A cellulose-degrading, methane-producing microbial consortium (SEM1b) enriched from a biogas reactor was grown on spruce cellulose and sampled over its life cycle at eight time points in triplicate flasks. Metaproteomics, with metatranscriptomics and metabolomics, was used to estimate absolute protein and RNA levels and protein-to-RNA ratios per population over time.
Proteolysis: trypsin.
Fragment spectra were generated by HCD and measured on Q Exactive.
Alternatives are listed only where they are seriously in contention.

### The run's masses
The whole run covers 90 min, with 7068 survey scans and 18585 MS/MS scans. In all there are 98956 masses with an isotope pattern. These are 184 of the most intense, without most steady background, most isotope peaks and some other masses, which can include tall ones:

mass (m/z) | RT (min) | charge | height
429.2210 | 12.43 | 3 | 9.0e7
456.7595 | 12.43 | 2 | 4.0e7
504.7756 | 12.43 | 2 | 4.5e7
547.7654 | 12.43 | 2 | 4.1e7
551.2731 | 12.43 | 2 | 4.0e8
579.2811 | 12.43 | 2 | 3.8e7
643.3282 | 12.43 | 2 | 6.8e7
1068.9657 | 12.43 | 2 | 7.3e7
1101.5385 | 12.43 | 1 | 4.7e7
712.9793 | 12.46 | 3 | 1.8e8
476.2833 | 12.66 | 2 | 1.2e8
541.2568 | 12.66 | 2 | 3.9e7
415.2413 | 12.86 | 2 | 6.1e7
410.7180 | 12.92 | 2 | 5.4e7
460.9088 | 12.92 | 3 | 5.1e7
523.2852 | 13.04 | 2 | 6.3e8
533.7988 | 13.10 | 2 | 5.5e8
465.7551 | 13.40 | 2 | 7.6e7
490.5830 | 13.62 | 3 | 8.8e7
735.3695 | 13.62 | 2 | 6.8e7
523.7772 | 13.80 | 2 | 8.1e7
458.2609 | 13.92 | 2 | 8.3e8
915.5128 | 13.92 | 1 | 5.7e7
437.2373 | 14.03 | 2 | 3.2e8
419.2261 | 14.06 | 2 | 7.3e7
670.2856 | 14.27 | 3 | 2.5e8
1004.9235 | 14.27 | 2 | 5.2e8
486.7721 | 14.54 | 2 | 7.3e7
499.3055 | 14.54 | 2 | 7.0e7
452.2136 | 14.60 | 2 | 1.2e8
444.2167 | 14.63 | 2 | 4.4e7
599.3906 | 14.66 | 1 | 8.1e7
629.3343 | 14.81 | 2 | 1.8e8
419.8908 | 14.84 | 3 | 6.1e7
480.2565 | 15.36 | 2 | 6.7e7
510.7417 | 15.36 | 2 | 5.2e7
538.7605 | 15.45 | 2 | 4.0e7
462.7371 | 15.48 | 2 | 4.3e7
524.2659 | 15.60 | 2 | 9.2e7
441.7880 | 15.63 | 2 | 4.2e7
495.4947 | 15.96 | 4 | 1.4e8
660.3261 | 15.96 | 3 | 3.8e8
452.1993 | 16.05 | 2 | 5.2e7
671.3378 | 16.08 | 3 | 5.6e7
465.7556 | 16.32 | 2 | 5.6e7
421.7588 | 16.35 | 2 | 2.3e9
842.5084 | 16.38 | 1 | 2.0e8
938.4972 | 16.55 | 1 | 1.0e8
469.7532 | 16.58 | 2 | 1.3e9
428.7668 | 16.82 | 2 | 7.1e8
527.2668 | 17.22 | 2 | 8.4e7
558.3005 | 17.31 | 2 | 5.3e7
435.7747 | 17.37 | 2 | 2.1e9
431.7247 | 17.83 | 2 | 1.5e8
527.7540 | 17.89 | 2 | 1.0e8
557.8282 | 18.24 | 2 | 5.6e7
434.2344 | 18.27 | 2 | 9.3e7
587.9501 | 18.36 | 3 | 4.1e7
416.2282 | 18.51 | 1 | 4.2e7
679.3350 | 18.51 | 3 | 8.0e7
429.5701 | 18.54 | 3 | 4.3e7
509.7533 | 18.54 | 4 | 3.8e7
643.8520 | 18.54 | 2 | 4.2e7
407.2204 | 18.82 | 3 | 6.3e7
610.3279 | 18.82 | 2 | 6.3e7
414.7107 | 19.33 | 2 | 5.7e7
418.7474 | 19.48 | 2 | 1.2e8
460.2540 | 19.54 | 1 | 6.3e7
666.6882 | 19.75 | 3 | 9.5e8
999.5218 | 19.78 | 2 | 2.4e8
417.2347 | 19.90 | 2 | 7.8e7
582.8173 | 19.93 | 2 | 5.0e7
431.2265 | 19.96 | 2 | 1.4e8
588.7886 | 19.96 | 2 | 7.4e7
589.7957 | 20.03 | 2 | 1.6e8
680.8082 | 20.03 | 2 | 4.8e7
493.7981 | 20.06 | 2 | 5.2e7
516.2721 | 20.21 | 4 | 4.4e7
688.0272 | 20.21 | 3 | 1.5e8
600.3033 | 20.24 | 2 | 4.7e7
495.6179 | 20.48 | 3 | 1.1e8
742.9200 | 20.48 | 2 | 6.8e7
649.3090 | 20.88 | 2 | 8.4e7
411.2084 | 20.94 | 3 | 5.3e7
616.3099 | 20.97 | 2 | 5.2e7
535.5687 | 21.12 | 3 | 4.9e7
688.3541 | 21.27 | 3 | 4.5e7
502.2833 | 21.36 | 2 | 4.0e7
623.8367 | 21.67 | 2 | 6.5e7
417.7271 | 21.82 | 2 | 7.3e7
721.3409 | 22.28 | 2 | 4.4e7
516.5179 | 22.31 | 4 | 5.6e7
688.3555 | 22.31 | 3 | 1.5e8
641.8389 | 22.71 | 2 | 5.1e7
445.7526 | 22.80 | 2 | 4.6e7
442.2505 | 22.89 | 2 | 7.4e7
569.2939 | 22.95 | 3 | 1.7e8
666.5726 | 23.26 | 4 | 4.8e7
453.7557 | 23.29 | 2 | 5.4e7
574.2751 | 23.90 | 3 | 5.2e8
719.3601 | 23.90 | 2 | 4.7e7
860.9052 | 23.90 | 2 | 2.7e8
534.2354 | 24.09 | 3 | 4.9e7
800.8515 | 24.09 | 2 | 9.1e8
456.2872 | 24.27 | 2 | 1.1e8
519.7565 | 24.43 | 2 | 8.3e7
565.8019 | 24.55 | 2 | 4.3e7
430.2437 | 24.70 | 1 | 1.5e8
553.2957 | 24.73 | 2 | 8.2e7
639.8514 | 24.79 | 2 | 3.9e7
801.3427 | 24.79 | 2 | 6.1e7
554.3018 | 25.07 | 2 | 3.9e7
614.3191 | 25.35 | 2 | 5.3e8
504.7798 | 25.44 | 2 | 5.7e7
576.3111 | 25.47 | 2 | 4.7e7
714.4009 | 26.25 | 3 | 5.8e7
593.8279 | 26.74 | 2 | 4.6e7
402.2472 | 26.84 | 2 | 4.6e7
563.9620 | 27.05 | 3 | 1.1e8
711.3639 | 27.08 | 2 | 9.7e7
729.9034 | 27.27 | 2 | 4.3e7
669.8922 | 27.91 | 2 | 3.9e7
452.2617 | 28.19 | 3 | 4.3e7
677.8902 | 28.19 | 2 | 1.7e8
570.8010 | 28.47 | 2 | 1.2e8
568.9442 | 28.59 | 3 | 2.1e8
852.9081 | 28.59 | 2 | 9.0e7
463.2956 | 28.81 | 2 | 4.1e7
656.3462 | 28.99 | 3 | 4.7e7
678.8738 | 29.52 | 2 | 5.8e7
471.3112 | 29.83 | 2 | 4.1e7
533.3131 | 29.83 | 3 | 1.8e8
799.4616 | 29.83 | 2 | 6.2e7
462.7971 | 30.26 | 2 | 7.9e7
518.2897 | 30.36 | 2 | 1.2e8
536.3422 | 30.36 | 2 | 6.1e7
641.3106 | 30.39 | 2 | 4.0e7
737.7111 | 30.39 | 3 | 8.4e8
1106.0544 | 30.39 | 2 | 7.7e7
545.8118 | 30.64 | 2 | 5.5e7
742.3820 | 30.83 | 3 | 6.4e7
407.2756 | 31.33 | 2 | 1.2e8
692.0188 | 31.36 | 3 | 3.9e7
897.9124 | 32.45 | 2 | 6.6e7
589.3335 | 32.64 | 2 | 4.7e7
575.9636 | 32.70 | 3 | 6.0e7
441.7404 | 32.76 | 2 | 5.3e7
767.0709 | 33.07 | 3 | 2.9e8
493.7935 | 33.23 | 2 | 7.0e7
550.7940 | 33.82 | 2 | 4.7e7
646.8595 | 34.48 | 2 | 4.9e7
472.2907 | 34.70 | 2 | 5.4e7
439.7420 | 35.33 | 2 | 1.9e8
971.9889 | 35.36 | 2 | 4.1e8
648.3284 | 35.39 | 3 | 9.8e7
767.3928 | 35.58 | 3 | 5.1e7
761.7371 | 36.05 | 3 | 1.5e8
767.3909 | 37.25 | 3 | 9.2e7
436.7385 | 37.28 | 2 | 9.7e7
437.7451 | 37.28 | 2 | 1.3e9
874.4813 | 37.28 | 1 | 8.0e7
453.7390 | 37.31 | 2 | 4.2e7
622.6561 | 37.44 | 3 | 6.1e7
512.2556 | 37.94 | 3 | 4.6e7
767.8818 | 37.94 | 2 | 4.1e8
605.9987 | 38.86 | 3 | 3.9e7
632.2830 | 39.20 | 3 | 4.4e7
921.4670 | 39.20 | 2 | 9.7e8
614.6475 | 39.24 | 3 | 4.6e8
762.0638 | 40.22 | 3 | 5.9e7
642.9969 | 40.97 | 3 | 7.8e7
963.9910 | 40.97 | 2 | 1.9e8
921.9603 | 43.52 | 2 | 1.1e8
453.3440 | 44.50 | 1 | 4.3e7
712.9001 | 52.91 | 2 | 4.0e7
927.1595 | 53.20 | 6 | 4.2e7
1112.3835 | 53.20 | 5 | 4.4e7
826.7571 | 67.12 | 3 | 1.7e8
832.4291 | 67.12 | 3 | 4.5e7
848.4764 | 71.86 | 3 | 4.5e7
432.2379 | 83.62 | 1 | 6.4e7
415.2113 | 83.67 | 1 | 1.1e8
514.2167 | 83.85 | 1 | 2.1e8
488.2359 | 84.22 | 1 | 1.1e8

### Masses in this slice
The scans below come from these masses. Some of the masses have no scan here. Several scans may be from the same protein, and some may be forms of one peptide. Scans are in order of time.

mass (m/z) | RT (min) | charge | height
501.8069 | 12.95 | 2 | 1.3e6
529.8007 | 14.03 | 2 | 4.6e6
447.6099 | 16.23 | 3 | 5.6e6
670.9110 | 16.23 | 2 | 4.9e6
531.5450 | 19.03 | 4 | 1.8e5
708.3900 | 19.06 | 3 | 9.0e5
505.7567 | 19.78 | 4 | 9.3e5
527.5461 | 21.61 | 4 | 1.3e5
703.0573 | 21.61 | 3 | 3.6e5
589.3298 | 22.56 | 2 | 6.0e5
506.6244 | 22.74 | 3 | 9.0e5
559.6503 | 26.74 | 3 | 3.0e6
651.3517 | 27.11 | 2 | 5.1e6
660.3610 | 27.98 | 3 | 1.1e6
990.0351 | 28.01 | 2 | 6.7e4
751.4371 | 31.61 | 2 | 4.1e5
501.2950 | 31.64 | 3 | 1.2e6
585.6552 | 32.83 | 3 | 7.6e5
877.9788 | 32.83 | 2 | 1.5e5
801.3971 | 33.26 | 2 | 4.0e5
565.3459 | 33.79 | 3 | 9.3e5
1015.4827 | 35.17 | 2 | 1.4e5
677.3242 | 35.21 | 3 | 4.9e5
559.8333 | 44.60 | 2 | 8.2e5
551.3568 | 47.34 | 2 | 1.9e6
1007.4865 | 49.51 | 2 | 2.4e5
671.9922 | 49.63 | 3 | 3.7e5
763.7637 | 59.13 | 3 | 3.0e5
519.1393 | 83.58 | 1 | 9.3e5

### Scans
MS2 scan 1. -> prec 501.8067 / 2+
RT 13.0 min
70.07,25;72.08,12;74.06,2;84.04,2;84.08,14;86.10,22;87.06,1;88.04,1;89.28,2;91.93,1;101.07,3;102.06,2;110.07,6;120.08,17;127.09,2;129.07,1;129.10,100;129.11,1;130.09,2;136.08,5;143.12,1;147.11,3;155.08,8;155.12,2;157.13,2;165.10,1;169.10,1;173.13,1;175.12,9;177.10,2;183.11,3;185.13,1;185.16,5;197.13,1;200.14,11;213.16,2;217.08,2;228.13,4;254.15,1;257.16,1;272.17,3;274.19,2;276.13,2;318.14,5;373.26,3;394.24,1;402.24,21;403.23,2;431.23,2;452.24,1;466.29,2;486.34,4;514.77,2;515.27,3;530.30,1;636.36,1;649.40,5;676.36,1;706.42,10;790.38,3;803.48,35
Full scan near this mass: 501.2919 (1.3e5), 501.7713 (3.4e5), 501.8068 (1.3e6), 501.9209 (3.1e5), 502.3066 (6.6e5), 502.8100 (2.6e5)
Possible sequences:
1. AKPGYIVVR (90%)
Protein: Large ribosomal subunit protein eL15 (rpl15e, A0A7J4MV12, Methanothermobacter thermautotrophicus)
Marked peaks:
803.48 → y(7)
70.07 → imm(P)
86.10 → imm(L/I)
402.24 → y(7)^2
84.08 → imm(K-17)
72.08 → imm(V)
200.14 → b(2)
706.42 → y(6)
175.12 → y(1)
155.08 → internal PG
185.16 → internal IV-28
318.14 → internal PGY
136.08 → imm(Y)
649.40 → y(5)
486.34 → y(4)
373.26 → y(3)
183.11 → b(2)-17
127.09 → internal PG-28
213.16 → internal IV
431.23 → internal PGYI
466.29 → y(8)^2
274.19 → y(2)
530.30 → internal PGYIV
169.10 → b(4)-17^2
129.11 → imm(R)
257.16 → y(2)-17

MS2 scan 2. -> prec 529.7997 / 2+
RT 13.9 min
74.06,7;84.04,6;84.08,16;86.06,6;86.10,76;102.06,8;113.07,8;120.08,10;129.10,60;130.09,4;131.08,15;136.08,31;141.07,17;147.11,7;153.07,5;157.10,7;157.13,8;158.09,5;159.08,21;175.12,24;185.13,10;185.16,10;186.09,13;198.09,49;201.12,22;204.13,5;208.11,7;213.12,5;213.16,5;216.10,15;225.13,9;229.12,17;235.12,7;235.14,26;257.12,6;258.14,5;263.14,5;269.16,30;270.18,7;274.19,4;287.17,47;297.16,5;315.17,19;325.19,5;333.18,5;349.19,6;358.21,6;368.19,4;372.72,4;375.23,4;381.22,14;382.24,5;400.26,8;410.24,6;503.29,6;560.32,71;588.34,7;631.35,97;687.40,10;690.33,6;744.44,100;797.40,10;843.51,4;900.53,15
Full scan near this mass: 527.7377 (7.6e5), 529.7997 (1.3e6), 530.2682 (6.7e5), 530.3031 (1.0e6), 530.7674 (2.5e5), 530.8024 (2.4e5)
Possible sequences:
1. GTGVLAGQTVR (99%)
Protein: Small ribosomal subunit protein uS5 (rpsE, B5Y970, Coprothermobacter proteolyticus)
Marked peaks:
744.44 → y(7)
631.35 → y(6)
86.10 → imm(L/I)
560.32 → y(5)
129.10 → internal GV-28
198.09 → b(3)-18
287.17 → a(4)
175.12 → y(1)
201.12 → internal TV
159.08 → b(2)
315.17 → b(4)
141.07 → b(2)-18
900.53 → y(9)
131.08 → a(2)
216.10 → b(3)
186.09 → internal GQ
185.13 → internal LA
185.16 → internal VL-28
157.13 → internal LA-28
157.10 → internal GV
270.18 → internal GVL
74.06 → imm(T)
257.12 → internal AGQ
503.29 → y(4)
84.04 → imm(Q-17)
358.21 → y(3)-17
410.24 → b(5)-18
297.16 → b(4)-18
258.14 → internal TGV
213.16 → internal VL
158.09 → y(1)-17
375.23 → y(3)
274.19 → y(2)
372.72 → y(7)^2
843.51 → y(8)

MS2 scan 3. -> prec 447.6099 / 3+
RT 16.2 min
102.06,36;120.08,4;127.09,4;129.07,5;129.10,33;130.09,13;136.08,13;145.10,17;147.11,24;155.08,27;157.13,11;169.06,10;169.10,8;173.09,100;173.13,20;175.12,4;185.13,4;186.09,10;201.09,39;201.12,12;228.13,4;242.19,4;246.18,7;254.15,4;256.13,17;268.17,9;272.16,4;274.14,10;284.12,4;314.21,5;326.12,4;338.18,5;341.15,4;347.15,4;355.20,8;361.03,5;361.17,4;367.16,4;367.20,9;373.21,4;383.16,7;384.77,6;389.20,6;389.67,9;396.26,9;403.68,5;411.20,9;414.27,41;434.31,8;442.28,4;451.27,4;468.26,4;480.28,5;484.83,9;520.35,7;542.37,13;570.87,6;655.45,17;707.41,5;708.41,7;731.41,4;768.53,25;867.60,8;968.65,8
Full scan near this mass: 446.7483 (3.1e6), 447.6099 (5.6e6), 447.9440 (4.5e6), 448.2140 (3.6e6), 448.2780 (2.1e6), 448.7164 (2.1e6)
Possible sequences:
1. AETATVLIKPAVK (99%)
Protein: Small ribosomal subunit protein uS5 (rpsE, B5Y970, Coprothermobacter proteolyticus)
Marked peaks:
173.09 → a(2)
414.27 → y(4)
201.09 → b(2)
102.06 → imm(E)
129.10 → y(1)-18
768.53 → y(7)
147.11 → y(1)
173.13 → internal TV-28
655.45 → y(6)
130.09 → y(1)-17
542.37 → y(5)
201.12 → internal TV
274.14 → a(3)
484.83 → y(9)^2
268.17 → internal PAV
396.26 → y(4)-18
434.31 → y(8)^2
169.10 → internal PA
867.60 → y(8)
968.65 → y(9)
520.35 → y(10)^2
246.18 → y(2)
570.87 → y(11)^2
384.77 → y(7)^2
314.21 → internal TVL
242.19 → internal IK
254.15 → internal ATV-18
284.12 → b(3)-18
373.21 → internal TATV
272.16 → internal ATV

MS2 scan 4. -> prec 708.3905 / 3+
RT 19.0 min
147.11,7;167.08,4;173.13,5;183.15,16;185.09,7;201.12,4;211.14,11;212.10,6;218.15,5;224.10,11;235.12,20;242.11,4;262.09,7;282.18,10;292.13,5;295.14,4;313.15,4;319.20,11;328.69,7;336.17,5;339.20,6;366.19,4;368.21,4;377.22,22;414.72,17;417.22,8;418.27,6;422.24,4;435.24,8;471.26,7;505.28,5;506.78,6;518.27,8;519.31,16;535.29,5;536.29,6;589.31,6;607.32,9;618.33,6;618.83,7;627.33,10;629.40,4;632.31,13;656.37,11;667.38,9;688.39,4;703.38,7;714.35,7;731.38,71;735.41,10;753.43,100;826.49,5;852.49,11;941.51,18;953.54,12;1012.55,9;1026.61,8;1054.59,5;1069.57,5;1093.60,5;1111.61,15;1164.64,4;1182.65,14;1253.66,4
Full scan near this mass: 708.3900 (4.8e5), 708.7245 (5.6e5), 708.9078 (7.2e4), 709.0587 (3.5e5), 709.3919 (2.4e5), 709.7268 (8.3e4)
Possible sequences:
1. KNM[+15.9949]IEVPLAGTTVPHTVTAK (99%)
Protein: Small ribosomal subunit protein uS5 (rpsE, B5Y970, Coprothermobacter proteolyticus)
Marked peaks:
753.43 → y(7)
731.38 → b(6)
377.22 → y(7)^2
235.12 → internal PH
941.51 → b(8)
414.72 → b(7)^2
183.15 → internal PL-28
519.31 → y(5)
1111.61 → y(11)
1182.65 → y(12)
632.31 → b(5)
953.54 → y(9)
852.49 → y(8)
211.14 → internal PL
656.37 → y(6)
319.20 → y(3)
627.33 → b(12)-18^2
735.41 → y(7)-18
282.18 → internal PLA
607.32 → internal PHTVTA
1012.55 → b(9)
667.38 → b(6)-64
435.24 → internal TVPH
147.11 → y(1)
262.09 → internal NM[+15.9949]
714.35 → b(6)-17
328.69 → y(6)^2
471.26 → b(8)^2
703.38 → a(6)
339.20 → internal PLAG
418.27 → y(4)
506.78 → b(9)^2
536.29 → internal PHTVT
1069.57 → b(10)
218.15 → y(2)
535.29 → b(10)^2
1054.59 → y(10)
336.17 → internal PHT
1093.60 → y(11)-18
366.19 → b(6)^2
368.21 → y(7)-18^2
201.12 → y(2)-17
1164.64 → y(12)-18
688.39 → y(14)-17^2
1253.66 → b(12)-18

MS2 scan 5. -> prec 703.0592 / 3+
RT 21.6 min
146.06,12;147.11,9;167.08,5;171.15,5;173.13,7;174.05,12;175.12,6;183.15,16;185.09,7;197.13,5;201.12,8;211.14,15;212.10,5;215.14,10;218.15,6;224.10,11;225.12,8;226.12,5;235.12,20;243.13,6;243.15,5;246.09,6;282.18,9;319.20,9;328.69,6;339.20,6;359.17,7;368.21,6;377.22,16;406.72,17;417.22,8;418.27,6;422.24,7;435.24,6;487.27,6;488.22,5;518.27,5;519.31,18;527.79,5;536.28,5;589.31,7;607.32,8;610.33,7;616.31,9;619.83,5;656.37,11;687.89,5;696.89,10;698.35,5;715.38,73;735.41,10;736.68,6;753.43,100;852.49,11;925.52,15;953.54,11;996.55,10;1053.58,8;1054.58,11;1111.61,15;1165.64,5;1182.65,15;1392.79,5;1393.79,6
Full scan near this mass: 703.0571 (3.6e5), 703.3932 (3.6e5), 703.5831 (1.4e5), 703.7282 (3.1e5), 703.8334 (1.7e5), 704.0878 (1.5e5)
Compared with scan 4, this peptide measures about 15.99 Da lighter. Recurring here: that scan's y(6)^2, y(7), y(7)^2, y(8), y(9), y(10), y(11) and y(12). Moved by the same mass, divided by the ion's charge: scan 4's b(5) to 616.31, b(6) to 715.38, b(7)^2 to 406.72, b(8) to 925.52, b(9) to 996.55.
Possible sequences:
1. KNMIEVPLAGTTVPHTVTAK (99%)
Protein: Small ribosomal subunit protein uS5 (rpsE, B5Y970, Coprothermobacter proteolyticus)
Marked peaks:
753.43 → y(7)
715.38 → b(6)
235.12 → internal PH
519.31 → y(5)
406.72 → b(7)^2
377.22 → y(7)^2
183.15 → internal PL-28
1111.61 → y(11)
925.52 → b(8)
211.14 → internal PL
1182.65 → y(12)
852.49 → y(8)
656.37 → y(6)
953.54 → y(9)
1054.58 → y(10)
735.41 → y(7)-18
996.55 → b(9)
696.89 → y(14)^2
215.14 → internal IE-28
282.18 → internal PLA
616.31 → b(5)
147.11 → y(1)
319.20 → y(3)
607.32 → internal PHTVTA
225.12 → internal IE-18
201.12 → y(2)-17
1053.58 → b(10)
359.17 → internal NMI
246.09 → internal NM
243.13 → internal IE
339.20 → internal PLAG
328.69 → y(6)^2
487.27 → b(4)
368.21 → y(7)-18^2
218.15 → y(2)
418.27 → y(4)
1393.79 → y(14) 13C
435.24 → internal TVPH
527.79 → y(10)^2
197.13 → internal VP
698.35 → b(6)-17
687.89 → y(14)-18^2
488.22 → internal NMIE
1392.79 → y(14)
243.15 → b(2)
226.12 → b(2)-17
536.28 → internal PHTVT

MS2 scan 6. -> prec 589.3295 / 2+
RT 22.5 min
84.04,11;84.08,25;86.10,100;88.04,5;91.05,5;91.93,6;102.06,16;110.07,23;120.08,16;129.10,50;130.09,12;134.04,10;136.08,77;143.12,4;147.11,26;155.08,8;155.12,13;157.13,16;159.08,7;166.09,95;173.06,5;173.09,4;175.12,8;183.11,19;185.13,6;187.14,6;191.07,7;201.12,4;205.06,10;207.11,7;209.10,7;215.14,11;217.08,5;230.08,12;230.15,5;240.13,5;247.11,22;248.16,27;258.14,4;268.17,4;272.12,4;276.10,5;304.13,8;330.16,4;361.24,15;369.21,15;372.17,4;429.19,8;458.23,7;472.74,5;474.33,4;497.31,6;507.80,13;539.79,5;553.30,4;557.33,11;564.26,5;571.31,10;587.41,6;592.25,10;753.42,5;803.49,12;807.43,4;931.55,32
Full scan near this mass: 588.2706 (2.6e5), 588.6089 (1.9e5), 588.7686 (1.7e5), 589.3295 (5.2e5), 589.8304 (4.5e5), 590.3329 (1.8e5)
Possible sequences:
1. VM[+15.9949]GATDLLITK (99%)
Protein: Maltose/maltodextrin transport system permease protein (COPRO5265_0070, B5Y6P5, Coprothermobacter proteolyticus)
Marked peaks:
86.10 → imm(L/I)
129.10 → y(1)-18
931.55 → y(9)
248.16 → y(2)
147.11 → y(1)
84.08 → imm(K-17)
247.11 → b(2)
183.11 → b(2)-64
361.24 → y(3)
507.80 → y(10)-64^2
803.49 → y(7)
130.09 → y(1)-17
557.33 → p-64^2
304.13 → b(3)
587.41 → y(5)
230.15 → y(2)-18
276.10 → internal M[+15.9949]GA
88.04 → imm(D)
539.79 → y(10)^2
753.42 → b(8)-64
240.13 → b(3)-64
474.33 → y(4)
330.16 → internal TDL

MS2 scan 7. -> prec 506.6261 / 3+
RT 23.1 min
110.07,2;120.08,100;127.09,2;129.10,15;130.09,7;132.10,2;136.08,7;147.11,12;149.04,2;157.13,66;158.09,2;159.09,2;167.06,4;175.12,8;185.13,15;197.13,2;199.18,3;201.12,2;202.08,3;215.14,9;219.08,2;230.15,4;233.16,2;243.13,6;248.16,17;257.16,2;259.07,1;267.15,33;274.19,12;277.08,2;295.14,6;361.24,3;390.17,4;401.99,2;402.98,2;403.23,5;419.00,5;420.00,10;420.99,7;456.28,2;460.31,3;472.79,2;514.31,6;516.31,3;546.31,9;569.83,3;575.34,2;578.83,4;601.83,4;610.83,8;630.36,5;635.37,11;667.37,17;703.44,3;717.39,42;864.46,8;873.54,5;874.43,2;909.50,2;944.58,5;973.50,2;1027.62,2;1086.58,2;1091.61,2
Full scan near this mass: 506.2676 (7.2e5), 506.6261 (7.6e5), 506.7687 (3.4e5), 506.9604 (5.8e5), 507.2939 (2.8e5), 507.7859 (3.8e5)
Possible sequences:
1. AILEM[+15.9949]AGIKDVITK (99%)
Protein: Small ribosomal subunit protein uS5 (rpsE, B5Y970, Coprothermobacter proteolyticus)
Marked peaks:
157.13 → a(2)
248.16 → y(2)
667.37 → y(12)^2
129.10 → y(1)-18
185.13 → b(2)
147.11 → y(1)
635.37 → y(12)-64^2
546.31 → y(10)^2
610.83 → y(11)^2
130.09 → y(1)-17
514.31 → y(10)-64^2
944.58 → y(9)
873.54 → y(8)
578.83 → y(11)-64^2
601.83 → y(11)-18^2
230.15 → y(2)-18
390.17 → internal LEM[+15.9949]
460.31 → y(4)
703.44 → y(6)
361.24 → y(3)
456.28 → internal IKDV
472.79 → y(9)^2
1091.61 → y(10)
575.34 → y(5)
1027.62 → y(10)-64

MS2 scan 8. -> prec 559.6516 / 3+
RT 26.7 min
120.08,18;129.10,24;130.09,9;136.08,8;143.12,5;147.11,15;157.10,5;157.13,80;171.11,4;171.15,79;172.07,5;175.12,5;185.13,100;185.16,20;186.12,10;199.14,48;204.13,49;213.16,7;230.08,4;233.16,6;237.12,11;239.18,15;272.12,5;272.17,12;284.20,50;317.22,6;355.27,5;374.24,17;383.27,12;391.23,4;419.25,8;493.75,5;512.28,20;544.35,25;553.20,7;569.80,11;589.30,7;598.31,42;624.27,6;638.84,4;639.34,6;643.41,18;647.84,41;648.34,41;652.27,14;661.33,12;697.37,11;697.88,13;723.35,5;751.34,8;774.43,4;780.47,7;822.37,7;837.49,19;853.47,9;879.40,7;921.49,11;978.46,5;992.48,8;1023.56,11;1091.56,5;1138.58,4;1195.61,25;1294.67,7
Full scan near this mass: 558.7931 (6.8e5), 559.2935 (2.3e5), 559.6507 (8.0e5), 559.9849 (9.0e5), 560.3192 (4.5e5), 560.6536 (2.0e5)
Possible sequences: not identified

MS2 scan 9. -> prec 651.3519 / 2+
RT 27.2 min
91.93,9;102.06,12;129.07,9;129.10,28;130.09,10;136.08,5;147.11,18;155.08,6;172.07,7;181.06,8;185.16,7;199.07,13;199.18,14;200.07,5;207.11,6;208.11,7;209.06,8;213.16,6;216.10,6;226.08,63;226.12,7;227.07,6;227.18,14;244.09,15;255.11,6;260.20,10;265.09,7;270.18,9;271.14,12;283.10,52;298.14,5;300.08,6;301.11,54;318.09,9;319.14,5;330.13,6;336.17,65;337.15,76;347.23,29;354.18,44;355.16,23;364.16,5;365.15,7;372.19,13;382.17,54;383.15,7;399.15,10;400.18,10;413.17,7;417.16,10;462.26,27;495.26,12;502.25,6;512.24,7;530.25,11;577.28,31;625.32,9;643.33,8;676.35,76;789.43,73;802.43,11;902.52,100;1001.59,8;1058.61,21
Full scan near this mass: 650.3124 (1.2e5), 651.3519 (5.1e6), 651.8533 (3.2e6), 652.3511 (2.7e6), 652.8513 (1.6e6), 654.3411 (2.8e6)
Possible sequences: unknown

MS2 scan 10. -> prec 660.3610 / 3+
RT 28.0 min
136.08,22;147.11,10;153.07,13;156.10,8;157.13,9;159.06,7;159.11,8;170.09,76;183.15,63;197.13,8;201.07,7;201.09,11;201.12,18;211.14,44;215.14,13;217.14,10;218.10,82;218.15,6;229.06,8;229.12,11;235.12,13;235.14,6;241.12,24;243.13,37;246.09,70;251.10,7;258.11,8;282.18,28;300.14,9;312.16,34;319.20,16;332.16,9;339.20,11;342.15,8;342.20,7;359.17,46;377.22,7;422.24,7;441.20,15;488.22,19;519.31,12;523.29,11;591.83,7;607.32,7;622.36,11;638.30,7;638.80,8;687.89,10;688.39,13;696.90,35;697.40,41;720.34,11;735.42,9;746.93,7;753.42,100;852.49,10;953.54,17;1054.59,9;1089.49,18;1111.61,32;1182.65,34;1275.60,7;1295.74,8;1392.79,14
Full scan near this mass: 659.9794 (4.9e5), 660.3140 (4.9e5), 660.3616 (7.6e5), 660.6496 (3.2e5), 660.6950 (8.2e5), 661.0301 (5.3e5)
Against scan 5, this peptide measures about 128.09 Da lighter. Recurring here: that scan's y(7)^2, y(8), y(9), y(10), y(11), y(12), y(14) and y(14)^2. Moved by the same mass: scan 5's b(4) to 359.17 (b(3) here), b(5) to 488.22 (b(4) here).
Possible sequences:
1. NMIEVPLAGTTVPHTVTAK (99%)
Protein: Small ribosomal subunit protein uS5 (rpsE, B5Y970, Coprothermobacter proteolyticus)
Marked peaks:
753.42 → y(7)
218.10 → a(2)
246.09 → b(2)
183.15 → internal PL-28
359.17 → b(3)
211.14 → internal PL
697.40 → y(14)^2 13C
243.13 → internal IE
696.90 → y(14)^2
1182.65 → y(12)
1111.61 → y(11)
282.18 → internal PLA
488.22 → b(4)
201.12 → y(2)-17
953.54 → y(9)
319.20 → y(3)
1392.79 → y(14)
215.14 → internal IE-28
235.12 → internal PH
688.39 → y(14)-18^2 13C
519.31 → y(5)
229.12 → internal EV
339.20 → internal PLAG
852.49 → y(8)
147.11 → y(1)
687.89 → y(14)-18^2
735.42 → y(7)-18
1054.59 → y(10)
229.06 → b(2)-17
197.13 → internal VP
1295.74 → y(13)
342.15 → b(3)-17
591.83 → y(12)^2
607.32 → internal PHTVTA
377.22 → y(7)^2
342.20 → internal IEV
218.15 → y(2)

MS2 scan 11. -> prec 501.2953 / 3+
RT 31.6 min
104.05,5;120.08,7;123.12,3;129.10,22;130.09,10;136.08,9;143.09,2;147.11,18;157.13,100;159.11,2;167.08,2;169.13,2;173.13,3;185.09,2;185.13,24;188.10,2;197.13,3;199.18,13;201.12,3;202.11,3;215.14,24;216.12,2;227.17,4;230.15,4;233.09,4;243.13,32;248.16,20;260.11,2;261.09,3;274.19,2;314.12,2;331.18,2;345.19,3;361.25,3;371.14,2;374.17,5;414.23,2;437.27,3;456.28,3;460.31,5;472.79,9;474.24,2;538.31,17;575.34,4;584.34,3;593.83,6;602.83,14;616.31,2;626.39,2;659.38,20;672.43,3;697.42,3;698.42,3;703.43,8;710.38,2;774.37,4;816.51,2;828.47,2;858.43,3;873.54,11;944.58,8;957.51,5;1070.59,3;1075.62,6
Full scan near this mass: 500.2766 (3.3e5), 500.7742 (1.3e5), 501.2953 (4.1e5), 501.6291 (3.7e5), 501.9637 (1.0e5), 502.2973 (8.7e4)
Compared with scan 7, this peptide measures about 15.99 Da lighter. The peaks in common include scan 7's y(2), y(3), y(4), y(5), y(6), y(8), y(9) and y(9)^2. Shifted by that mass, divided by the ion's charge: scan 7's y(10) to 1075.62, y(10)^2 to 538.31, y(11)^2 to 602.83, y(12)^2 to 659.38.
Possible sequences:
1. AILEMAGIKDVITK (99%)
Protein: Small ribosomal subunit protein uS5 (rpsE, B5Y970, Coprothermobacter proteolyticus)
Marked peaks:
157.13 → a(2)
243.13 → internal LE
215.14 → internal IT
185.13 → b(2)
129.10 → y(1)-18
248.16 → y(2)
659.38 → y(12)^2
147.11 → y(1)
538.31 → y(10)^2
602.83 → y(11)^2
199.18 → internal IL-28
873.54 → y(8)
130.09 → y(1)-17
472.79 → y(9)^2
703.43 → y(6)
944.58 → y(9)
1075.62 → y(10)
593.83 → y(11)-18^2
374.17 → internal LEM
460.31 → y(4)
104.05 → imm(M)
230.15 → y(2)-18
227.17 → internal IL
575.34 → y(5)
233.09 → internal EM-28
456.28 → internal IKDV
437.27 → y(8)^2
197.13 → internal IT-18
261.09 → internal EM
361.25 → y(3)
260.11 → internal MAG
816.51 → y(7)
414.23 → internal GIKD

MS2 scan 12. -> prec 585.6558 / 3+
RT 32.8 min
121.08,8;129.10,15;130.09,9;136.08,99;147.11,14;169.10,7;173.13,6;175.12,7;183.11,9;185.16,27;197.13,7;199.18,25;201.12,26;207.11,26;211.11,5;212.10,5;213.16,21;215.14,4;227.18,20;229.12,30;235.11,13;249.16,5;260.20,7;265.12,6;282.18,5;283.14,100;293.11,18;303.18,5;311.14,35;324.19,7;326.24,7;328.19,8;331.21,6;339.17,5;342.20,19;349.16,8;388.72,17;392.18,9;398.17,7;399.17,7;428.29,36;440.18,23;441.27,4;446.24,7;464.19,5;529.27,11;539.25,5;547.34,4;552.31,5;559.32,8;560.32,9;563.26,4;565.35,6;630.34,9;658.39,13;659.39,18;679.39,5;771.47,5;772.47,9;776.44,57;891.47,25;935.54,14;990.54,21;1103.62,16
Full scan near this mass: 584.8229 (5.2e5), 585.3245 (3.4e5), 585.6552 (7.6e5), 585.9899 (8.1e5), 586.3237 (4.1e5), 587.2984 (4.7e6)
Possible sequences:
1. FYEVILVDPNHPAIK (99%)
Protein: Large ribosomal subunit protein eL15 (rpl15e, A0A7J4MV12, Methanothermobacter thermautotrophicus)
Marked peaks:
283.14 → a(2)
136.08 → imm(Y)
776.44 → y(7)
428.29 → y(4)
311.14 → b(2)
229.12 → internal EV
185.16 → internal VI-28
201.12 → internal EV-28
199.18 → internal IL-28
891.47 → y(8)
440.18 → b(3)
990.54 → y(9)
213.16 → internal VI
227.18 → internal IL
342.20 → internal EVI
293.11 → internal YE
388.72 → y(7)^2
1103.62 → y(10)
129.10 → y(1)-18
147.11 → y(1)
658.39 → y(12)^2
630.34 → internal PNHPAI
130.09 → y(1)-17
392.18 → internal YEV
328.19 → internal LVD
349.16 → internal PNH
260.20 → y(2)
446.24 → y(8)^2
324.19 → internal EVI-18
169.10 → internal PA
326.24 → internal VIL
265.12 → internal YE-28
565.35 → y(5)
464.19 → internal DPNH
282.18 → internal PAI
552.31 → y(10)^2
211.11 → internal EV-18
539.25 → b(4)
679.39 → y(6)
212.10 → internal PN
441.27 → internal ILVD

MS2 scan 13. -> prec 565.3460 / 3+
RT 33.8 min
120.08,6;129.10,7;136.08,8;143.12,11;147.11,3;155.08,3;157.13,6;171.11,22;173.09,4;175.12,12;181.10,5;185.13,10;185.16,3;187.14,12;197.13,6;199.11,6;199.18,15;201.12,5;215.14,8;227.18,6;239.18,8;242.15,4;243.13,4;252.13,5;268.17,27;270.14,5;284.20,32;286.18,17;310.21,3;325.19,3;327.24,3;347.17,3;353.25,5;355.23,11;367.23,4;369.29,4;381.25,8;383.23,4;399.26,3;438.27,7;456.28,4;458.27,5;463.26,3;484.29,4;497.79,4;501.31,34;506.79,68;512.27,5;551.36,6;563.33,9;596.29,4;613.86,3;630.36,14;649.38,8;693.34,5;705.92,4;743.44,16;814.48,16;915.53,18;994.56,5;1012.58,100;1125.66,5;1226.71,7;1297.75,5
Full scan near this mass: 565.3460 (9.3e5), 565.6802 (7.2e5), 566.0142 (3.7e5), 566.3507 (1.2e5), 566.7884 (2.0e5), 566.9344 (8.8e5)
Possible sequences:
1. IGIIATLPTALEPTKR (99%)
Protein: Asp/Glu/hydantoin racemase (TEPIRE1_2111, F4LQT6, Tepidanaerobacter acetatoxydans)
Marked peaks:
1012.58 → y(9)
506.79 → y(9)^2
501.31 → y(4)
284.20 → b(3)
268.17 → internal IAT-18
171.11 → b(2)
915.53 → y(8)
286.18 → internal IAT
743.44 → y(6)
814.48 → y(7)
199.18 → internal II-28
630.36 → y(5)
187.14 → internal TL-28
175.12 → y(1)
143.12 → a(2)
355.23 → internal GIIA
185.13 → internal IA
563.33 → y(10)^2
649.38 → y(12)^2
215.14 → internal TL
1226.71 → y(11)
199.11 → internal PT
227.18 → internal II
157.13 → internal IA-28
197.13 → internal TL-18
551.36 → b(6)-18
270.14 → internal PTA
252.13 → internal PTA-18
181.10 → internal PT-18
512.27 → internal PTALE
994.56 → y(9)-18
1297.75 → y(12)
458.27 → y(8)^2
1125.66 → y(10)
243.13 → internal LE
705.92 → y(13)^2
173.09 → internal AT
383.23 → internal ATLP
484.29 → y(4)-17
497.79 → y(9)-18^2
155.08 → internal AT-18
613.86 → y(11)^2
399.26 → internal IIAT

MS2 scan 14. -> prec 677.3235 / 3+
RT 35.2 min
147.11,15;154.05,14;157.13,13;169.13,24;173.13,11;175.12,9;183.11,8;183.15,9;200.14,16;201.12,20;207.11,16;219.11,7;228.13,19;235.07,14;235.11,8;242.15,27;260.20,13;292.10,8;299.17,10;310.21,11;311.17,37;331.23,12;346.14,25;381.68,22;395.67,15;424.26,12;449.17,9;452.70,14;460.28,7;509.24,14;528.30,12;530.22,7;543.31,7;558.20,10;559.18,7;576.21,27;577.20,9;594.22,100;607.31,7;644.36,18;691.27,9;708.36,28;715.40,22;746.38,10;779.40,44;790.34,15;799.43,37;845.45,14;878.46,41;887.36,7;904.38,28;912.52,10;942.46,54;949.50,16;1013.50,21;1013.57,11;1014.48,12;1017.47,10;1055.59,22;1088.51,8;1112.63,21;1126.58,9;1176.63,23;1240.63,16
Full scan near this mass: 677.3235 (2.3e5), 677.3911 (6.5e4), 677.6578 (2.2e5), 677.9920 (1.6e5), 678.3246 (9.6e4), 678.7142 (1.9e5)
Possible sequences:
1. SM[+15.9949]GSTNPVNLAYATM[+15.9949]EALK (99%)
Protein: Small ribosomal subunit protein uS5 (rpsE, B5Y970, Coprothermobacter proteolyticus)
Marked peaks:
594.22 → b(6)
942.46 → y(8)
779.40 → y(7)
878.46 → y(8)-64
311.17 → internal NPV
904.38 → b(9)
708.36 → y(6)
576.21 → b(6)-18
1176.63 → y(11)-64
715.40 → y(7)-64
1013.50 → y(9)
228.13 → internal NL
644.36 → y(6)-64
200.14 → internal NL-28
949.50 → y(9)-64
1240.63 → y(11)
207.11 → internal AY-28
147.11 → y(1)
790.34 → b(8)
235.07 → b(2)
260.20 → y(2)
331.23 → y(3)
424.26 → internal PVNL
299.17 → internal NLA
1017.47 → b(10)
691.27 → b(7)
449.17 → internal ATM[+15.9949]E
1126.58 → y(10)
292.10 → b(3)
235.11 → internal AY
1088.51 → b(11)
530.22 → b(6)-64
607.31 → y(5)
460.28 → y(4)
887.36 → b(9)-17
543.31 → y(5)-64

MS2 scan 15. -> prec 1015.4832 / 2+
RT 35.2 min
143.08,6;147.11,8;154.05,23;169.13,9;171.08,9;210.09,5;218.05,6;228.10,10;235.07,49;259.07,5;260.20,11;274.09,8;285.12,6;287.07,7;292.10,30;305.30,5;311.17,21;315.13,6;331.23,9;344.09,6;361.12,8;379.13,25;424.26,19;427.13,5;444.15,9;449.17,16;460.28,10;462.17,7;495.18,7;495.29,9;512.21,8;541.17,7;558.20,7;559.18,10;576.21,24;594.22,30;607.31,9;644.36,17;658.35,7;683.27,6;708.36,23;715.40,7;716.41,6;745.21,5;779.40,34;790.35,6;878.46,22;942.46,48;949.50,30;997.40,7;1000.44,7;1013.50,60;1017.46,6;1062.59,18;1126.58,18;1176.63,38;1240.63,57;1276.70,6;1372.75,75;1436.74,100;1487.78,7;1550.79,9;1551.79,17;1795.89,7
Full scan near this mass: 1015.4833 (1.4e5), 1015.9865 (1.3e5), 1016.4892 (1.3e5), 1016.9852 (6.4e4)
The same neutral mass as scan 14, at another charge and at about the same time. Recurring here: scan 14's y(4), y(5), y(6), y(7), y(8), y(9), y(10) and y(11).
Possible sequences:
1. SM[+15.9949]GSTNPVNLAYATM[+15.9949]EALK (99%)
Protein: Small ribosomal subunit protein uS5 (rpsE, B5Y970, Coprothermobacter proteolyticus)
Marked peaks:
1436.74 → y(13)
1372.75 → y(13)-64
1013.50 → y(9)
1240.63 → y(11)
235.07 → b(2)
942.46 → y(8)
1176.63 → y(11)-64
779.40 → y(7)
949.50 → y(9)-64
292.10 → b(3)
594.22 → b(6)
379.13 → b(4)
576.21 → b(6)-18
708.36 → y(6)
878.46 → y(8)-64
311.17 → internal NPV
424.26 → internal PVNL
1126.58 → y(10)
1062.59 → y(10)-64
644.36 → y(6)-64
449.17 → internal ATM[+15.9949]E
260.20 → y(2)
460.28 → y(4)
228.10 → b(3)-64
331.23 → y(3)
171.08 → b(2)-64
495.29 → internal PVNLA
607.31 → y(5)
1550.79 → y(14)
147.11 → y(1)
361.12 → b(4)-18
274.09 → b(3)-18
658.35 → internal PVNLAY
715.40 → y(7)-64
1000.44 → b(10)-17
1795.89 → y(17)
462.17 → b(5)-18
790.35 → b(8)
1017.46 → b(10)
315.13 → b(4)-64

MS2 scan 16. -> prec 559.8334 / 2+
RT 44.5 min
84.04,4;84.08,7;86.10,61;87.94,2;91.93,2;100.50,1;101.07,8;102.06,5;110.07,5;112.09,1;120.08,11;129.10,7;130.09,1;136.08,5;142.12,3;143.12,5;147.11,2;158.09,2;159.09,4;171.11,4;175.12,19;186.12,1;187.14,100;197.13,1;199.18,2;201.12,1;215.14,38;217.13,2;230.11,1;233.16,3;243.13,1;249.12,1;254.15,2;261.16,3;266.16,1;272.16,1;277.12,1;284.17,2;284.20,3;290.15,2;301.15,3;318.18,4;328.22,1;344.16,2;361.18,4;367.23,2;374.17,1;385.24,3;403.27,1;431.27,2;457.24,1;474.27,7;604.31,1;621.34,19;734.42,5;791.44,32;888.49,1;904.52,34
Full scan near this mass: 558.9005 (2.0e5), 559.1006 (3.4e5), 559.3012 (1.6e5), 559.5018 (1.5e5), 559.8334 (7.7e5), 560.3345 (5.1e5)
Possible sequences:
1. TIIGIFLADR (99%)
Protein: ADP-ribose pyrophosphatase NudF (nudF, L7VNV0, Thermoclostridium stercorarium)
Marked peaks:
187.14 → a(2)
86.10 → imm(L/I)
215.14 → b(2)
904.52 → y(8)
791.44 → y(7)
175.12 → y(1)
621.34 → y(5)
120.08 → imm(F)
474.27 → y(4)
734.42 → y(6)
143.12 → internal IG-28
361.18 → y(3)
318.18 → internal GIF
171.11 → internal IG
261.16 → internal IF
233.16 → internal IF-28
385.24 → b(4)
284.20 → internal IIG
367.23 → b(4)-18
344.16 → y(3)-17
158.09 → y(1)-17
290.15 → y(2)
431.27 → internal IGIF
197.13 → b(2)-18
112.09 → imm(R-17)
457.24 → y(4)-17
604.31 → y(5)-17
328.22 → b(3)

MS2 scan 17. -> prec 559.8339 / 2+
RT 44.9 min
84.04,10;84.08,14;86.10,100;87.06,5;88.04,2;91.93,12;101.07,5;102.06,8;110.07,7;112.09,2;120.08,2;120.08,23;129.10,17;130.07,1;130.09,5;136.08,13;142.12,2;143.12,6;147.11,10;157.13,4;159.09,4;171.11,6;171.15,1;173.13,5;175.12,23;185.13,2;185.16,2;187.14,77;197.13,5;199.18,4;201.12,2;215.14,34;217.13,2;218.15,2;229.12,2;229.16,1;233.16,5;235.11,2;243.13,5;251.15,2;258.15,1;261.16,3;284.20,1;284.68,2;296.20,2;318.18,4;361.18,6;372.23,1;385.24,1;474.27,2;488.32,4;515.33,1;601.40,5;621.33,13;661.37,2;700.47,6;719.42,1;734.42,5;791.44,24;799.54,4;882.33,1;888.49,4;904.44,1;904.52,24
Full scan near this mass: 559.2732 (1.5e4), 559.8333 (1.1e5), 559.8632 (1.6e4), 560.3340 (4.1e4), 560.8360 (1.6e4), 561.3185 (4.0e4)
The same precursor as scan 16 and at about the same time. The peaks in common include scan 16's b(4), y(1), y(3), y(4), y(5), y(6), y(7) and y(8).
Possible sequences:
1. TIIGIFLADR (99%)
Protein: ADP-ribose pyrophosphatase NudF (nudF, L7VNV0, Thermoclostridium stercorarium)
Marked peaks:
86.10 → imm(L/I)
187.14 → a(2)
215.14 → b(2)
791.44 → y(7)
904.52 → y(8)
120.08 → imm(F)
175.12 → y(1)
621.33 → y(5)
171.11 → internal IG
361.18 → y(3)
143.12 → internal IG-28
734.42 → y(6)
233.16 → internal IF-28
197.13 → b(2)-18
157.13 → internal LA-28
318.18 → internal GIF
261.16 → internal IF
474.27 → y(4)
88.04 → imm(D)
185.13 → internal LA
112.09 → imm(R-17)
385.24 → b(4)
284.20 → internal IIG

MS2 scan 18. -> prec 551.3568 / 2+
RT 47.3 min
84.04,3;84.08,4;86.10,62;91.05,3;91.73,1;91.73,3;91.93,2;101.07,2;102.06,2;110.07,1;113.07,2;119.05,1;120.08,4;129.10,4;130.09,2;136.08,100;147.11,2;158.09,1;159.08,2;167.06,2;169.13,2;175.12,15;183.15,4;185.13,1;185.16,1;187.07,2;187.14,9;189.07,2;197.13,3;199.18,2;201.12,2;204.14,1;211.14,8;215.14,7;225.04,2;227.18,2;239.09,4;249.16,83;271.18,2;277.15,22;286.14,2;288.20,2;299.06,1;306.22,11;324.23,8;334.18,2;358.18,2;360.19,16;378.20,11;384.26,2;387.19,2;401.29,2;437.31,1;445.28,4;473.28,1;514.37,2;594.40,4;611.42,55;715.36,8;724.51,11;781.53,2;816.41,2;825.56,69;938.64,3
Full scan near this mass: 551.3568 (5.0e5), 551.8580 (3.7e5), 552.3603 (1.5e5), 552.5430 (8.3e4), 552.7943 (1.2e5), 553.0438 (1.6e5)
Possible sequences:
1. YITLPLLLR (99%)
Protein: Maltose/maltodextrin transport system permease protein (COPRO5265_0070, B5Y6P5, Coprothermobacter proteolyticus)
Marked peaks:
136.08 → imm(Y)
249.16 → a(2)
825.56 → y(7)
86.10 → imm(L/I)
611.42 → y(5)
277.15 → b(2)
360.19 → b(3)-18
175.12 → y(1)
724.51 → y(6)
378.20 → b(3)
306.22 → y(5)^2
187.14 → internal IT-28
211.14 → internal LP
324.23 → internal LPL
215.14 → internal IT
594.40 → y(5)-17
183.15 → internal LP-28
938.64 → y(8)
197.13 → internal IT-18
288.20 → y(2)
227.18 → internal LL
199.18 → internal LL-28
514.37 → y(4)
271.18 → y(2)-17
401.29 → y(3)
384.26 → y(3)-17
437.31 → internal LPLL
158.09 → y(1)-17
473.28 → b(4)-18

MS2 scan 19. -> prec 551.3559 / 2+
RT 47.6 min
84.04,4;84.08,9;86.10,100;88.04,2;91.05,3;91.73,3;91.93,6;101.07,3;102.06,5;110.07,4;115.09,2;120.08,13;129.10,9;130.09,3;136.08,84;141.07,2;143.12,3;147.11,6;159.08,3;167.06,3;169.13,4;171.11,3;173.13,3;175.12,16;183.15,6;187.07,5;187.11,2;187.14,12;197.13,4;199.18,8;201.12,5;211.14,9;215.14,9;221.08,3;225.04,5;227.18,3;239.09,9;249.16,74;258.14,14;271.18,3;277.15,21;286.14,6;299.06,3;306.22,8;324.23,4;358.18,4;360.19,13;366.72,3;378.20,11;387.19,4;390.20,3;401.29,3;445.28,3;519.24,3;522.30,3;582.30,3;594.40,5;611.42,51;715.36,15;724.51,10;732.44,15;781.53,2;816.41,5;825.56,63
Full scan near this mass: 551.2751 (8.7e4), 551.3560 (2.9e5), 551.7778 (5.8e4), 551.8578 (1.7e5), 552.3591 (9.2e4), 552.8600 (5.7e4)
Same precursor as scan 18 and at about the same time. Recurring here: scan 18's b(2), b(3), y(1), y(3), y(5), y(5)^2, y(6) and y(7).
Possible sequences:
1. YITLPLLLR (99%)
Protein: Maltose/maltodextrin transport system permease protein (COPRO5265_0070, B5Y6P5, Coprothermobacter proteolyticus)
Marked peaks:
86.10 → imm(L/I)
136.08 → imm(Y)
249.16 → a(2)
825.56 → y(7)
611.42 → y(5)
277.15 → b(2)
175.12 → y(1)
360.19 → b(3)-18
187.14 → internal IT-28
378.20 → b(3)
724.51 → y(6)
211.14 → internal LP
215.14 → internal IT
306.22 → y(5)^2
199.18 → internal LL-28
183.15 → internal LP-28
594.40 → y(5)-17
324.23 → internal LPL
197.13 → internal IT-18
227.18 → internal LL
271.18 → y(2)-17
401.29 → y(3)

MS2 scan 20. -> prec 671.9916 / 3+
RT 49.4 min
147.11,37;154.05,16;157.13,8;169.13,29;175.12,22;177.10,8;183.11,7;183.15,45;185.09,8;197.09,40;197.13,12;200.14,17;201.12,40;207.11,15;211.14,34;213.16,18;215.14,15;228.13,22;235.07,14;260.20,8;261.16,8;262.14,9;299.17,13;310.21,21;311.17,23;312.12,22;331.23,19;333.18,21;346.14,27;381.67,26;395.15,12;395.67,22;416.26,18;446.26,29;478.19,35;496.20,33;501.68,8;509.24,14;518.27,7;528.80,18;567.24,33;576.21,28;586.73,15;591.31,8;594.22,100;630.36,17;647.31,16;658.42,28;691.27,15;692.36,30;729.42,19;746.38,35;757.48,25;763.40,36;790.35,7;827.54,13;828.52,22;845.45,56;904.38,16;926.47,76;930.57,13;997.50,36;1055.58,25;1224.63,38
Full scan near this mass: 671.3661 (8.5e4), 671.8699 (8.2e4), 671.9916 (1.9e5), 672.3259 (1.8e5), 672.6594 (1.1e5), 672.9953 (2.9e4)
Relative to scan 14, the neutral mass is about 16.00 Da lighter. The peaks in common include scan 14's b(2), b(6), b(7), b(8), b(9), y(1), y(2) and y(3). Shifted by that mass: scan 14's y(5) to 591.31, y(6) to 692.36, y(7) to 763.40, y(8) to 926.47, y(9) to 997.50.
Possible sequences:
1. SM[+15.9949]GSTNPVNLAYATMEALK (99%)
Protein: Small ribosomal subunit protein uS5 (rpsE, B5Y970, Coprothermobacter proteolyticus)
Marked peaks:
594.22 → b(6)
926.47 → y(8)
1224.63 → y(11)
147.11 → y(1)
763.40 → y(7)
997.50 → y(9)
746.38 → y(7)-17
692.36 → y(6)
576.21 → b(6)-18
311.17 → internal NPV
331.23 → y(3)
904.38 → b(9)
691.27 → b(7)
235.07 → b(2)
299.17 → internal NLA
260.20 → y(2)
591.31 → y(5)
790.35 → b(8)

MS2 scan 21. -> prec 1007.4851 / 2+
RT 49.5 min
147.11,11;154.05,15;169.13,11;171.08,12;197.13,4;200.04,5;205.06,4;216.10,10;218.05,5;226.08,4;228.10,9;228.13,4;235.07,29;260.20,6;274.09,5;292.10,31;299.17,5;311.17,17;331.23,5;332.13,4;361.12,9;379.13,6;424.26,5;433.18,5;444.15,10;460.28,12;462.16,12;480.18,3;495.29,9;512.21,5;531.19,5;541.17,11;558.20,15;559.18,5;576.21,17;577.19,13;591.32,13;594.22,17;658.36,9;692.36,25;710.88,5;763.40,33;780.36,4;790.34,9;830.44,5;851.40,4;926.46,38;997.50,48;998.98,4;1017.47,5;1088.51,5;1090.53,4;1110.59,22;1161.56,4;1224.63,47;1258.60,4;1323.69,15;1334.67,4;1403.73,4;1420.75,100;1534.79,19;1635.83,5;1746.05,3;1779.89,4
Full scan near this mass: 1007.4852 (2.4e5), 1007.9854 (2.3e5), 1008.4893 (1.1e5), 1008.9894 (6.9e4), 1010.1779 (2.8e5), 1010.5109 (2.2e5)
Same neutral mass as scan 20, in a different charge state and at about the same time. The peaks in common include that scan's y(2), y(3), y(5), y(6), y(7), y(8), y(9) and y(11).
Possible sequences:
1. SM[+15.9949]GSTNPVNLAYATMEALK (99%)
Protein: Small ribosomal subunit protein uS5 (rpsE, B5Y970, Coprothermobacter proteolyticus)
Marked peaks:
1420.75 → y(13)
997.50 → y(9)
1224.63 → y(11)
926.46 → y(8)
763.40 → y(7)
292.10 → b(3)
235.07 → b(2)
692.36 → y(6)
1110.59 → y(10)
1534.79 → y(14)
311.17 → internal NPV
594.22 → b(6)
576.21 → b(6)-18
1323.69 → y(12)
577.19 → b(6)-17
591.32 → y(5)
460.28 → y(4)
462.16 → b(5)-18
171.08 → b(2)-64
147.11 → y(1)
169.13 → internal PV-28
216.10 → internal TN
790.34 → b(8)
658.36 → internal PVNLAY
228.10 → b(3)-64
495.29 → internal PVNLA
361.12 → b(4)-18
379.13 → b(4)
260.20 → y(2)
433.18 → internal ATME
424.26 → internal PVNL
274.09 → b(3)-18
1017.47 → b(10)
710.88 → y(13)^2
331.23 → y(3)
1088.51 → b(11)
1635.83 → y(15)
299.17 → internal NLA
228.13 → internal NL
1779.89 → y(17)
205.06 → internal M[+15.9949]G
1403.73 → y(13)-17
332.13 → internal MEA
197.13 → internal PV
1258.60 → b(13)-64
998.98 → p-17^2
480.18 → b(5)

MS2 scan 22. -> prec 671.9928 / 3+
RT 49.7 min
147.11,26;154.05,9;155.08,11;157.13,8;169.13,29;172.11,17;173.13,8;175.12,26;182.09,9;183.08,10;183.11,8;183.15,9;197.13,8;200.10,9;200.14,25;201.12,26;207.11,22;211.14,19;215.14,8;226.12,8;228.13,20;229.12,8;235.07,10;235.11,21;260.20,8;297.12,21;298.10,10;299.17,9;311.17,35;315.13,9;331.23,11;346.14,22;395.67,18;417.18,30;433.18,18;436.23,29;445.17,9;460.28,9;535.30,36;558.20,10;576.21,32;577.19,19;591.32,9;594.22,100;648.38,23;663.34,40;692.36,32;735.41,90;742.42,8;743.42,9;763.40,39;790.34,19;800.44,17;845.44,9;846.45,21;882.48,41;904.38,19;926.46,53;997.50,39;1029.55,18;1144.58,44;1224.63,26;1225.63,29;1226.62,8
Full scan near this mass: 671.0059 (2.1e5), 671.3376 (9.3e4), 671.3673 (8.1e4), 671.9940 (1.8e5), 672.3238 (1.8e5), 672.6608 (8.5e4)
Same neutral mass as scan 21, in a different charge state and at about the same time. The peaks in common include that scan's y(3), y(4), y(5), y(6), y(7), y(8), y(9) and y(11).
Possible sequences:
1. SM[+15.9949]GSTNPVNLAYATMEALK (99%)
Protein: Small ribosomal subunit protein uS5 (rpsE, B5Y970, Coprothermobacter proteolyticus)
Marked peaks:
594.22 → b(6)
926.46 → y(8)
763.40 → y(7)
997.50 → y(9)
311.17 → internal NPV
576.21 → b(6)-18
692.36 → y(6)
1225.63 → y(11) 13C
1224.63 → y(11)
147.11 → y(1)
790.34 → b(8)
904.38 → b(9)
577.19 → b(6)-17
433.18 → internal ATME
331.23 → y(3)
235.07 → b(2)
591.32 → y(5)
299.17 → internal NLA
315.13 → b(4)-64
460.28 → y(4)
260.20 → y(2)

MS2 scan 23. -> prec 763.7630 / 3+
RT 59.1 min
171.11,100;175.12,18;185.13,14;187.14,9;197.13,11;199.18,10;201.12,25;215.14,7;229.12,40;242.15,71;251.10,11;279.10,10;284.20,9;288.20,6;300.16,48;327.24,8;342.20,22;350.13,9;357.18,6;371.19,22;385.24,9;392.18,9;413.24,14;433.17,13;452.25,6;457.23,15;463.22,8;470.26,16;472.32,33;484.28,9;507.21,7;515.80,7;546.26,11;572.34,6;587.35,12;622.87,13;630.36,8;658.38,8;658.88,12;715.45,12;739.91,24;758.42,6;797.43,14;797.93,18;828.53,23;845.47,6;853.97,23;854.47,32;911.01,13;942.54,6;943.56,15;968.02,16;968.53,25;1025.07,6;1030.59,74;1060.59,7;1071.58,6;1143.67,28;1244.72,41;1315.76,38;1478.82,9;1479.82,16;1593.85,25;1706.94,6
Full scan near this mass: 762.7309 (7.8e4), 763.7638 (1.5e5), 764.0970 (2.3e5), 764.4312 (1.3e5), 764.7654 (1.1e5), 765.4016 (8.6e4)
Possible sequences:
1. VAALDIIDYATISDLKDAIIR (99%)
Protein: Uncharacterized protein (COPRO5265_1553, B5Y6D1, Coprothermobacter proteolyticus)
Marked peaks:
171.11 → b(2)
1030.59 → y(9)
242.15 → b(3)
300.16 → internal ALD
1244.72 → y(11)
229.12 → internal LD
1315.76 → y(12)
472.32 → y(4)
854.47 → y(15)^2 13C
1143.67 → y(10)
201.12 → internal IS
968.53 → y(17)^2 13C
1593.85 → y(14)
739.91 → y(13)^2
853.97 → y(15)^2
828.53 → y(7)
371.19 → internal AALD
342.20 → internal LDI
175.12 → y(1)
797.93 → y(14)^2 13C
968.02 → y(17)^2
1479.82 → y(13) 13C
470.26 → b(5)
943.56 → y(8)
457.23 → internal DIID
413.24 → internal ALDI
797.43 → y(14)^2
185.13 → internal AL
622.87 → y(11)^2
658.88 → y(12)^2 13C
587.35 → y(5)
715.45 → y(6)
251.10 → internal DY-28
197.13 → internal TI-18
279.10 → internal DY
392.18 → internal IDY
1478.82 → y(13)
187.14 → internal TI-28
350.13 → internal DYA
658.38 → y(12)^2
463.22 → internal IDYA
215.14 → internal TI
515.80 → y(9)^2
1706.94 → y(15)
288.20 → y(2)
572.34 → y(10)^2
452.25 → b(5)-18

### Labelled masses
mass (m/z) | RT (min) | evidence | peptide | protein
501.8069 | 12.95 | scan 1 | AKPGYIVVR | rpl15e
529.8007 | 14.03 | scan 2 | GTGVLAGQTVR | rpsE
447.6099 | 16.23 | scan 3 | AETATVLIKPAVK | rpsE
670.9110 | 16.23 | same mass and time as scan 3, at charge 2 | AETATVLIKPAVK | rpsE
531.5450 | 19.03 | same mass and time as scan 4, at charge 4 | KNM[+15.9949]IEVPLAGTTVPHTVTAK | rpsE
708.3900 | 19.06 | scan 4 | KNM[+15.9949]IEVPLAGTTVPHTVTAK | rpsE
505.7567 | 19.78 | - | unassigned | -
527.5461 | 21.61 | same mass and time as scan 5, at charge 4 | KNMIEVPLAGTTVPHTVTAK | rpsE
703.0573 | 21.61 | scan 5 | KNMIEVPLAGTTVPHTVTAK | rpsE
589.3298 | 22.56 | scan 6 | VM[+15.9949]GATDLLITK | Maltose/maltodextrin transport system permease protein (B5Y6P5)
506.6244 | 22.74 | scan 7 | AILEM[+15.9949]AGIKDVITK | rpsE
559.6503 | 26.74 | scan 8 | unassigned | -
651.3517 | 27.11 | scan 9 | unassigned | -
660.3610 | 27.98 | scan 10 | NMIEVPLAGTTVPHTVTAK | rpsE
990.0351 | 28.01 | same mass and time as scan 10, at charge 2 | NMIEVPLAGTTVPHTVTAK | rpsE
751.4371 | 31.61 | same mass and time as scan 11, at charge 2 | AILEMAGIKDVITK | rpsE
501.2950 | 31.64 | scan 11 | AILEMAGIKDVITK | rpsE
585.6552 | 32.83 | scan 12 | FYEVILVDPNHPAIK | rpl15e
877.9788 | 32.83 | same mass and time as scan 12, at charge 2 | FYEVILVDPNHPAIK | rpl15e
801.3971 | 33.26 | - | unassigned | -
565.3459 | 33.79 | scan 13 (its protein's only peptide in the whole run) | IGIIATLPTALEPTKR | Asp/Glu/hydantoin racemase (F4LQT6) (rests on one peptide)
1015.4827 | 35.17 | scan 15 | SM[+15.9949]GSTNPVNLAYATM[+15.9949]EALK | rpsE
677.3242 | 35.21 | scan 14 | SM[+15.9949]GSTNPVNLAYATM[+15.9949]EALK | rpsE
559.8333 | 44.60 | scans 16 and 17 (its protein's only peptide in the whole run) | TIIGIFLADR | nudF (rests on one peptide)
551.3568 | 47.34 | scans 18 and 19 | YITLPLLLR | Maltose/maltodextrin transport system permease protein (B5Y6P5)
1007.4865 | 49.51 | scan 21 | SM[+15.9949]GSTNPVNLAYATMEALK | rpsE
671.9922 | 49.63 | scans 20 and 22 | SM[+15.9949]GSTNPVNLAYATMEALK | rpsE
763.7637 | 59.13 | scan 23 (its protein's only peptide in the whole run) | VAALDIIDYATISDLKDAIIR | Uncharacterized protein (B5Y6D1) (rests on one peptide)
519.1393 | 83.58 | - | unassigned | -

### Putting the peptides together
- Scans 1 and 12: 2 peptides of Large ribosomal subunit protein eL15 (rpl15e, A0A7J4MV12, Methanothermobacter thermautotrophicus). These scans cover residues 53-61 and 125-139 of its 181 residues.
- Scans 2, 3, 4, 5, 7, 10, 11, 14, 15, 20, 21 and 22: 6 peptides of Small ribosomal subunit protein uS5 (rpsE, B5Y970, Coprothermobacter proteolyticus). These scans cover residues 64-140 of its 162 residues.
- Scans 6, 18 and 19: 2 peptides of Maltose/maltodextrin transport system permease protein (COPRO5265_0070, B5Y6P5, Coprothermobacter proteolyticus). These scans cover residues 206-214 and 254-264 of its 306 residues.